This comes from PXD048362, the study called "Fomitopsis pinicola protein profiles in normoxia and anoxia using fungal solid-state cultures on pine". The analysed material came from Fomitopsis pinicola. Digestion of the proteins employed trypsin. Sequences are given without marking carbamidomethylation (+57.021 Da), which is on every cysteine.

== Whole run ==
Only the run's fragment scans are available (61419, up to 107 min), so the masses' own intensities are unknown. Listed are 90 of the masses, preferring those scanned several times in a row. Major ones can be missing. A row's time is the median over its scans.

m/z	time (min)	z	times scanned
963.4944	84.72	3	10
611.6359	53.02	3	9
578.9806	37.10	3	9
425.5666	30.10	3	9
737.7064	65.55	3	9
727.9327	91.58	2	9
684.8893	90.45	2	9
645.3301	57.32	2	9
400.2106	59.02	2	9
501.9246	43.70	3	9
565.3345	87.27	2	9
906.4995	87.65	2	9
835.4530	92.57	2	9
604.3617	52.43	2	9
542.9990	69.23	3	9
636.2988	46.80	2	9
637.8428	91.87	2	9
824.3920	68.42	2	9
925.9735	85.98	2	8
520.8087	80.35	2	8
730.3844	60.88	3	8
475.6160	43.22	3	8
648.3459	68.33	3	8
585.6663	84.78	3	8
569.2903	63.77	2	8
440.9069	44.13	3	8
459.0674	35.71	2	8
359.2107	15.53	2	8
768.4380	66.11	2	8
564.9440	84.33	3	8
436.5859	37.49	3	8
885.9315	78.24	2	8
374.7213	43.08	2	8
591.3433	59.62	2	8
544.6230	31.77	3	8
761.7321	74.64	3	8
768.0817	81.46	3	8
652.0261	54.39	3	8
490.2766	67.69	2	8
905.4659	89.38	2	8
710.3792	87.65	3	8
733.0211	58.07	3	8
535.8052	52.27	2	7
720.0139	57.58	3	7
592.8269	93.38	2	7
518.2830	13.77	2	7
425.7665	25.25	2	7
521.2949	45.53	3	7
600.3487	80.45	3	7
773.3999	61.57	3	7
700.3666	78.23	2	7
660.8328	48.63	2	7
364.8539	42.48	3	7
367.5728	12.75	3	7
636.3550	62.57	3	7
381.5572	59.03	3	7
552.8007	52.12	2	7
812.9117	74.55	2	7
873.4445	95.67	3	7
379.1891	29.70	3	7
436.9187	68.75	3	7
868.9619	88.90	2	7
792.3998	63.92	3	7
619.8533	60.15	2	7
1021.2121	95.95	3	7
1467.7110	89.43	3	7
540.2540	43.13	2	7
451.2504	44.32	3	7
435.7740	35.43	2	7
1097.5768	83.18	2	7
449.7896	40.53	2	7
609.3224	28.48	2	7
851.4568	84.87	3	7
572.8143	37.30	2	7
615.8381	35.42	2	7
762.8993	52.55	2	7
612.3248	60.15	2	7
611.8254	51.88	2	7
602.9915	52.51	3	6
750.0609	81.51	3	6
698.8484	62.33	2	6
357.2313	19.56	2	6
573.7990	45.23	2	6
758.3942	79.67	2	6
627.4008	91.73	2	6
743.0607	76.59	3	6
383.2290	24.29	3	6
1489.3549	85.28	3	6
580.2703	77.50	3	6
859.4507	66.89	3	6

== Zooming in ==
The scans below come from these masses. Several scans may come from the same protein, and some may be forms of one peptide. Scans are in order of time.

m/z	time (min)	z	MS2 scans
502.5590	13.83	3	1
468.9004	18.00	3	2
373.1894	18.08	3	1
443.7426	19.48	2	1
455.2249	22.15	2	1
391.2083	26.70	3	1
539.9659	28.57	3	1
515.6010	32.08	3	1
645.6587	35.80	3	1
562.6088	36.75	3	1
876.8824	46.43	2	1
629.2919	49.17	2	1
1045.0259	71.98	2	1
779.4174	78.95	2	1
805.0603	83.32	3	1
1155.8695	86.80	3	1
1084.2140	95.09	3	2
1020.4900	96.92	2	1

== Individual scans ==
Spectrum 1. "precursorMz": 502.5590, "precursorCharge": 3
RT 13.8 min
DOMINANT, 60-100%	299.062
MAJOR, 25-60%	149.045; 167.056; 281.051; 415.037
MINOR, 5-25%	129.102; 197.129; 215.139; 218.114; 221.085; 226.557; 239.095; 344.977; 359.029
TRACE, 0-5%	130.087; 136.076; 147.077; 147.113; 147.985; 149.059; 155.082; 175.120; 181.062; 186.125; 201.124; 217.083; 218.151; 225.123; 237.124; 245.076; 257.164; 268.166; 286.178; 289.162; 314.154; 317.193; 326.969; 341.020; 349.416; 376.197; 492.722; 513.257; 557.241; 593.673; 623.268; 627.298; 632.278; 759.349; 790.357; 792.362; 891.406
Labelled peaks: 136.076 immonium Y | 175.120 y_1 | 215.139 a_2 | 225.123 b_2-H2O | 289.162 y_2 | 314.154 y_5++ | 376.197 y_3 | 513.257 y_4 | 557.241 b_9-NH3++ | 623.268 y_10-H2O++ | 627.298 y_5 | 632.278 y_10++ | 790.357 y_6 | 891.406 y_7
Call: ELDEQTYNHSNR (90%)

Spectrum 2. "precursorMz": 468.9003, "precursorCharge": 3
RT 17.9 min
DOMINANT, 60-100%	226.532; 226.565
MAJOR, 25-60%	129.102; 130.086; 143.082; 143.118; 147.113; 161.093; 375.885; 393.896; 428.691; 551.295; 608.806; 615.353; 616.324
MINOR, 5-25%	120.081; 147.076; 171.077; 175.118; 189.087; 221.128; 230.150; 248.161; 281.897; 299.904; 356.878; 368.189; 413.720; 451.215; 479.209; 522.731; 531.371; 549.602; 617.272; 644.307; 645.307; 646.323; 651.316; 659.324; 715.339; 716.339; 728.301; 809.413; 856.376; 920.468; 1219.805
Labelled peaks: 120.081 immonium F | 129.102 y_1-H2O | 130.086 y_1-NH3 | 147.113 y_1 | 161.093 a_2 | 171.077 b_2-H2O | 189.087 b_2 | 230.150 y_2-H2O | 248.161 y_2 | 522.731 b_9++ | 551.295 y_9++ | 608.806 y_10++
Call: STDGHRFDQLTK (99%)

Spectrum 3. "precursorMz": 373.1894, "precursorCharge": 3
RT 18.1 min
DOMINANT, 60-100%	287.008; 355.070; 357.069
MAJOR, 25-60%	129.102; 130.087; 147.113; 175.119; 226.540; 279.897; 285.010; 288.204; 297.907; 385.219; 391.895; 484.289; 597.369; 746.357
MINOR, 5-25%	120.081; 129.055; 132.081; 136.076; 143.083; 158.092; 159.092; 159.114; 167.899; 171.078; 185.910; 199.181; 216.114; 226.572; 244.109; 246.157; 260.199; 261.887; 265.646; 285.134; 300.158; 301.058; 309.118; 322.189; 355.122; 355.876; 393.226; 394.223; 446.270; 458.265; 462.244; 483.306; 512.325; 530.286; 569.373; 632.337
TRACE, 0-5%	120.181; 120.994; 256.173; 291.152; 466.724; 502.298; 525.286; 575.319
Labelled peaks: 120.081 immonium F | 158.092 y_1-NH3 | 159.092 immonium W | 175.119 y_1 | 246.157 y_2 | 265.646 y_4++ | 393.226 y_3 | 466.724 y_7++ | 530.286 y_4 | 746.357 y_6
Call: KGWSEHFAR (90%)

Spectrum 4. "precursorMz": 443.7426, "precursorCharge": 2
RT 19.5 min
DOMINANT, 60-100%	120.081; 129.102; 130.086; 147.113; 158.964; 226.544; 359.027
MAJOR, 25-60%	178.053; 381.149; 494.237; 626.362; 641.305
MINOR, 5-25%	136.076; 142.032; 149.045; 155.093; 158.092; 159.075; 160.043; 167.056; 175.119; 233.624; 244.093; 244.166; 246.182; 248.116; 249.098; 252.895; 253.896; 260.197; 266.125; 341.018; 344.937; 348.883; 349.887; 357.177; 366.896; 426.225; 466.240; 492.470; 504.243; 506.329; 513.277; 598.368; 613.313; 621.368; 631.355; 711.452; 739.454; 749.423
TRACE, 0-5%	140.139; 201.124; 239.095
Labelled peaks: 120.081 immonium F | 129.102 y_1-H2O | 130.086 y_1-NH3 | 147.113 y_1 | 246.182 y_2 | 248.116 b_2-H2O | 249.098 b_2-NH3 | 266.125 b_2 | 357.177 internal QDI | 381.149 b_3 | 466.240 a_4 | 494.237 b_4 | 504.243 internal QDIF | 506.329 y_4 | 613.313 a_5 | 641.305 b_5 | 749.423 y_6
Call: HQDIFVK (99%)

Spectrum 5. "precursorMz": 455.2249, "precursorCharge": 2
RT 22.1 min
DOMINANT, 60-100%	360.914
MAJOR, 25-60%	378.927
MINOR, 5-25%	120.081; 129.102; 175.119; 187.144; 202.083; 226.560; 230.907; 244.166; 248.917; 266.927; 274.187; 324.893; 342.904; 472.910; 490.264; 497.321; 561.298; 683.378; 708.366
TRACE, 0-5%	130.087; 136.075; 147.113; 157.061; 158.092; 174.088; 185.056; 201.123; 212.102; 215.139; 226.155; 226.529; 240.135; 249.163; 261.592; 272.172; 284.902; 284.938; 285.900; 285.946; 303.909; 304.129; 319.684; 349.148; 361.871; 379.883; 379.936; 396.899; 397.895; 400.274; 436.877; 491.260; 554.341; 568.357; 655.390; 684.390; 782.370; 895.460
Labelled peaks: 120.081 immonium F | 158.092 y_1-NH3 | 174.088 a_2 | 175.119 y_1 | 185.056 b_2-NH3 | 202.083 b_2 | 274.187 y_2 | 349.148 b_3 | 490.264 y_4 | 561.298 y_5 | 708.366 y_6
Call: SNFATDVR (99%)

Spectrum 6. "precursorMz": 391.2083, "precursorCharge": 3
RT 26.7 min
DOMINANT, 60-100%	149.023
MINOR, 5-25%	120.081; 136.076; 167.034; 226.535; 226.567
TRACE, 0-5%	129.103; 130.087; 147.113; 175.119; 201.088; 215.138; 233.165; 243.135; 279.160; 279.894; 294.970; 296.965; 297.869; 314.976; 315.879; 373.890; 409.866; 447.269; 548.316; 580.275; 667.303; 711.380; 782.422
Labelled peaks: 120.081 immonium F | 136.076 immonium Y | 175.119 y_1 | 233.165 a_2 | 447.269 y_4 | 548.316 y_5 | 711.380 y_6 | 782.422 y_7
Call: FLEAYTSGKR (99%)

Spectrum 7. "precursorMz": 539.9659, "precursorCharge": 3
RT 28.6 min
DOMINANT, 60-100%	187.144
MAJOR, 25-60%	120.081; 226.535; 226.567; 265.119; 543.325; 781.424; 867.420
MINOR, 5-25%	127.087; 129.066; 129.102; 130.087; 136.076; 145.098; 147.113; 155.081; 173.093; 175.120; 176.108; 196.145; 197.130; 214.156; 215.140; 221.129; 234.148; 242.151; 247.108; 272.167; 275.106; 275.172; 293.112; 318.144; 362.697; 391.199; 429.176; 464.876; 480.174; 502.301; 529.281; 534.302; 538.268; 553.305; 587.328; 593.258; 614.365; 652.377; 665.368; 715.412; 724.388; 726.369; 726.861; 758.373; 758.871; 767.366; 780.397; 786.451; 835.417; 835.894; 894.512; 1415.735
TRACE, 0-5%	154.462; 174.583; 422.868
Labelled peaks: 127.087 b_2-NH3++ | 175.120 y_1 | 362.697 y_6++ | 553.305 b_5 | 587.328 y_5 | 652.377 b_6 | 724.388 y_6 | 781.424 b_7 | 894.512 b_8
Call: RLPGEVEIHQNGLR (90%)
Likely also present: EYATAPLGTR [z=2] - 293.112 b_2 | 543.325 y_5 | 614.365 y_6 | 715.412 y_7 | 786.451 y_8

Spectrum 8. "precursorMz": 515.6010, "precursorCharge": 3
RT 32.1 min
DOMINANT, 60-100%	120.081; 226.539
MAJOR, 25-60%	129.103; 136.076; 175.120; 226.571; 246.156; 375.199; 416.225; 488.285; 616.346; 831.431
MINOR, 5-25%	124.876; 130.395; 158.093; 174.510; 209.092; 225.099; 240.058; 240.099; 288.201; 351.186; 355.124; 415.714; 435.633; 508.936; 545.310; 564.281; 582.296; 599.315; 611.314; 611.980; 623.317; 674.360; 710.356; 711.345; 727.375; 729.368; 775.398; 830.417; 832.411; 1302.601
Labelled peaks: 120.081 immonium F | 158.093 y_1-NH3 | 175.120 y_1 | 246.156 y_2 | 375.199 y_3 | 488.285 y_4 | 564.281 b_5-H2O | 582.296 b_5 | 599.315 y_5-NH3 | 616.346 y_5 | 711.345 b_6-H2O | 727.375 y_6-NH3 | 729.368 b_6
Call: ITHETFAQQIEAR isolated at M+1 (99%)

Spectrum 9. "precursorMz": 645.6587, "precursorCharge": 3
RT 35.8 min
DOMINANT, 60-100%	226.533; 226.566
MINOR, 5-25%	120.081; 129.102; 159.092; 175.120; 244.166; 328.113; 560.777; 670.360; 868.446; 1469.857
Labelled peaks: 120.081 immonium F | 129.102 y_1-H2O | 244.166 y_2 | 328.113 b_3 | 560.777 y_11++ | 670.360 y_7 | 868.446 y_9
Call: DPDVLFKDHPTASGPNPK (90%)

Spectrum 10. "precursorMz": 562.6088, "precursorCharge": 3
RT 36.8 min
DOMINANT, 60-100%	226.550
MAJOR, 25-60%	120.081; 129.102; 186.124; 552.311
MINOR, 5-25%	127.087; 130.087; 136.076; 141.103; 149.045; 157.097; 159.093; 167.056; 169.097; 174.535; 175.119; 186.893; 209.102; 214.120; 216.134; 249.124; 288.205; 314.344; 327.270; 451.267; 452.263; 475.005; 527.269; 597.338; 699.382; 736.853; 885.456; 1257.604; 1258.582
Labelled peaks: 120.081 immonium F | 136.076 immonium Y | 175.119 y_1 | 186.124 a_2 | 214.120 b_2 | 216.134 internal SK | 249.124 internal FT | 288.205 y_2 | 451.267 y_3 | 552.311 y_4 | 699.382 y_5 | 736.853 y_12++ | 885.456 y_7
Call: NVSKNEEGEFTYLR (99%)

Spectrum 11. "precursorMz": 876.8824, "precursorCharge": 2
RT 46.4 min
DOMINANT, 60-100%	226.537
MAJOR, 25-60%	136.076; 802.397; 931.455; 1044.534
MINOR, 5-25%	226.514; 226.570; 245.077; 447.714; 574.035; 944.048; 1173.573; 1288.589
Labelled peaks: 136.076 immonium Y | 245.077 internal DE | 802.397 y_6 | 931.455 y_7 | 1044.534 y_8 | 1173.573 y_9 | 1288.589 y_10
Call: YGDEDELELEQQER (90%)

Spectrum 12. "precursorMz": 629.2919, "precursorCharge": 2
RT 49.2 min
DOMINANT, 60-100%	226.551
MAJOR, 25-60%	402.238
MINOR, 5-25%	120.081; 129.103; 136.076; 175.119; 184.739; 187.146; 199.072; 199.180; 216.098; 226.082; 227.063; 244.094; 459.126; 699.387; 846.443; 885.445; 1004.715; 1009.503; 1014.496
Against scan 10, this peptide measures about 428.24 Da lighter. Recurring here: scan 10's y_1, y_5 and y_7.
Labelled peaks: 120.081 immonium F | 136.076 immonium Y | 175.119 y_1 | 216.098 a_2 | 226.082 b_2-H2O | 244.094 b_2 | 699.387 y_5 | 885.445 y_7 | 1014.496 y_8
Call: NEEGEFTYLR (90%)

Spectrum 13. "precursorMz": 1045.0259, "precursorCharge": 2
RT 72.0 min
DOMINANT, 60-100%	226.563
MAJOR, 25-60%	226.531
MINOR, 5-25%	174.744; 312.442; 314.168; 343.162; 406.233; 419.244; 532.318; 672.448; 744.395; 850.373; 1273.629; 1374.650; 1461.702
Labelled peaks: 314.168 b_3 | 532.318 y_4 | 744.395 y_6 | 1273.629 y_11 | 1461.702 y_13
Call: IAEAATASTGETLEPDIPFR (90%)

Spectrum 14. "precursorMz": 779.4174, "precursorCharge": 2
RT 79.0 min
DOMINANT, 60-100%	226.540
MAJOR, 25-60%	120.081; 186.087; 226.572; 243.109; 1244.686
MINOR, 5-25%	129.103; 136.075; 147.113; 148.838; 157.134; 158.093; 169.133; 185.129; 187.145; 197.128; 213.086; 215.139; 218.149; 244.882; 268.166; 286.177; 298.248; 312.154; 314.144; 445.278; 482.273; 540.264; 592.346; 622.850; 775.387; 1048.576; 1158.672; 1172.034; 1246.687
Labelled peaks: 120.081 immonium F | 129.103 y_1-H2O | 147.113 y_1 | 158.093 a_2 | 169.133 internal PV-CO | 186.087 b_2 | 197.128 internal PV | 218.149 y_2 | 243.109 b_3 | 268.166 internal APV | 312.154 internal PVD | 314.144 b_4 | 445.278 y_4 | 540.264 internal PVDID | 592.346 y_5 | 622.850 y_11++ | 1048.576 y_9 | 1244.686 y_11
Call: NAGAPVDIDIFVQAK (99%)

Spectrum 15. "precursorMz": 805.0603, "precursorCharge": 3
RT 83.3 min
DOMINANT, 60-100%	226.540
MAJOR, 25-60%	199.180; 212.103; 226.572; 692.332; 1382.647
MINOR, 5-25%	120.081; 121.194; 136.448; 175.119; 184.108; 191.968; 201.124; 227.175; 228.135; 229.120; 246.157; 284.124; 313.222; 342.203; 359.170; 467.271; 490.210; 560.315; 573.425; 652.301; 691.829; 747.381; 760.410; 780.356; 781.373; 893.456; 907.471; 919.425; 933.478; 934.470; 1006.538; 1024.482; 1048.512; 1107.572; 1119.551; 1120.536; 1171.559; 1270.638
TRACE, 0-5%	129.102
Labelled peaks: 175.119 y_1 | 201.124 a_2 | 229.120 b_2 | 342.203 b_3 | 747.381 y_6 | 933.478 y_8 | 1048.512 y_9 | 1119.551 y_10
Call: DLILQQGGPEDQADSVCDAIIR (90%)
Likely also present: IIPNFMLQGGDFTR [z=2] - 227.175 b_2 | 652.301 y_6 | 893.456 y_8 | 1171.559 y_10 | 1382.647 y_12

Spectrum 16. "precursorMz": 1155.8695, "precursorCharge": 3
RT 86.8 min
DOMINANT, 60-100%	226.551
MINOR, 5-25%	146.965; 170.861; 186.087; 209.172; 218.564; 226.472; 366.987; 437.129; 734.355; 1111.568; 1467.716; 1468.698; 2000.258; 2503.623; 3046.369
Labelled peaks: 186.087 b_2 | 734.355 y_14++ | 1111.568 y_10 | 1467.716 y_14
Call: NASNDSDYSSIADVDAIFLPSGDPAGEDEPIRK (60%); alternatively anything else (40%)

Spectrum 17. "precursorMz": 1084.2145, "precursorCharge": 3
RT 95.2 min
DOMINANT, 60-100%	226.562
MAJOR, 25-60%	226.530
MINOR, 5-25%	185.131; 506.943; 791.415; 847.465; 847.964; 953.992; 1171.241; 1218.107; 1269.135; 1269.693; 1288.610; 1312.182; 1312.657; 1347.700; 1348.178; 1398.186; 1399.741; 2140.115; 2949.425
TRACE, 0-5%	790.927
Labelled peaks: 185.131 b_2 | 790.927 y_13++ | 847.465 y_14++ | 847.964 y_14++ isotope | 1218.107 y_21++ | 1312.182 y_23++ | 1347.700 y_24++ | 1398.186 y_25++
Call: IAEAATASTGETLEPDIPFRELSFEGVPFR (60%); alternatively anything else (40%)

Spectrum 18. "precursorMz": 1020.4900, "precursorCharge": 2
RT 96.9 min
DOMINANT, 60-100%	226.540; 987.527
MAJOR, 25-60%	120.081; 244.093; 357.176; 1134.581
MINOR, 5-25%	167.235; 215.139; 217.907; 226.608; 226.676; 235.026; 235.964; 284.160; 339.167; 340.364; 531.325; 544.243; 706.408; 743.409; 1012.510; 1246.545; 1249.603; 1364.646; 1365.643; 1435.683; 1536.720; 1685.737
Labelled peaks: 120.081 immonium F | 244.093 b_2 | 339.167 b_3-H2O | 357.176 b_3 | 531.325 y_5 | 544.243 internal PFPDS | 743.409 y_7 | 987.527 y_9 | 1134.581 y_10 | 1249.603 y_11 | 1364.646 y_12 | 1365.643 y_12 isotope | 1435.683 y_13 | 1536.720 y_14
Call: QDLFTADDFPFPDSAVVR (99%)

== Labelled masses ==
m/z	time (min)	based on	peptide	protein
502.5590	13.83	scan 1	ELDEQTYNHSNR	HD domain-containing protein (S8DXC3)
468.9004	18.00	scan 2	STDGHRFDQLTK	FACT complex subunit (S8FPE1)
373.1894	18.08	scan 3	KGWSEHFAR	HD domain-containing protein (S8DXC3)
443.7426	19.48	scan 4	HQDIFVK	HD domain-containing protein (S8DXC3)
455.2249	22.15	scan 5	SNFATDVR	HD domain-containing protein (S8DXC3)
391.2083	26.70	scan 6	FLEAYTSGKR	FACT complex subunit (S8FPE1)
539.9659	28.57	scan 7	RLPGEVEIHQNGLR	FACT complex subunit (S8FPE1)
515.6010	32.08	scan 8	ITHETFAQQIEAR isolated at M+1	FACT complex subunit (S8FPE1)
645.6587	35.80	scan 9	DPDVLFKDHPTASGPNPK	HD domain-containing protein (S8DXC3)
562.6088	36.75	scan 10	NVSKNEEGEFTYLR	FACT complex subunit (S8FPE1)
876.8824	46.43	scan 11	YGDEDELELEQQER	FACT complex subunit (S8FPE1)
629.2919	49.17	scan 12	NEEGEFTYLR	FACT complex subunit (S8FPE1)
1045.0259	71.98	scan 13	IAEAATASTGETLEPDIPFR	FACT complex subunit (S8FPE1)
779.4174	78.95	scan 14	NAGAPVDIDIFVQAK	FACT complex subunit (S8FPE1)
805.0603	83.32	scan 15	DLILQQGGPEDQADSVCDAIIR	HD domain-containing protein (S8DXC3)
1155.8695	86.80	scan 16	NASNDSDYSSIADVDAIFLPSGDPAGEDEPIRK (uncertain)	FACT complex subunit (S8FPE1), if the peptide is right
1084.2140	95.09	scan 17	IAEAATASTGETLEPDIPFRELSFEGVPFR (uncertain)	FACT complex subunit (S8FPE1), if the peptide is right
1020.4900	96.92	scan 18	QDLFTADDFPFPDSAVVR	HD domain-containing protein (S8DXC3)

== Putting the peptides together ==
- Scans 1, 3, 4, 5, 9, 15 and 18: 7 peptides of HD domain-containing protein (FOMPIDRAFT_1128019, S8DXC3, Fomitopsis schrenkii). These scans cover residues 17-52, 61-72, 136-164, 206-214 and 242-249 of its 258 residues.
- Scans 2, 6, 7, 8, 10, 11, 12, 13 and 14: 9 peptides of FACT complex subunit (FOMPIDRAFT_1163429, S8FPE1, Fomitopsis schrenkii). These scans cover residues 97-111, 123-132, 213-225, 586-599, 632-643, 695-708, 782-795 and 812-831 of its 1089 residues. Scans 16 and 17 may belong here too.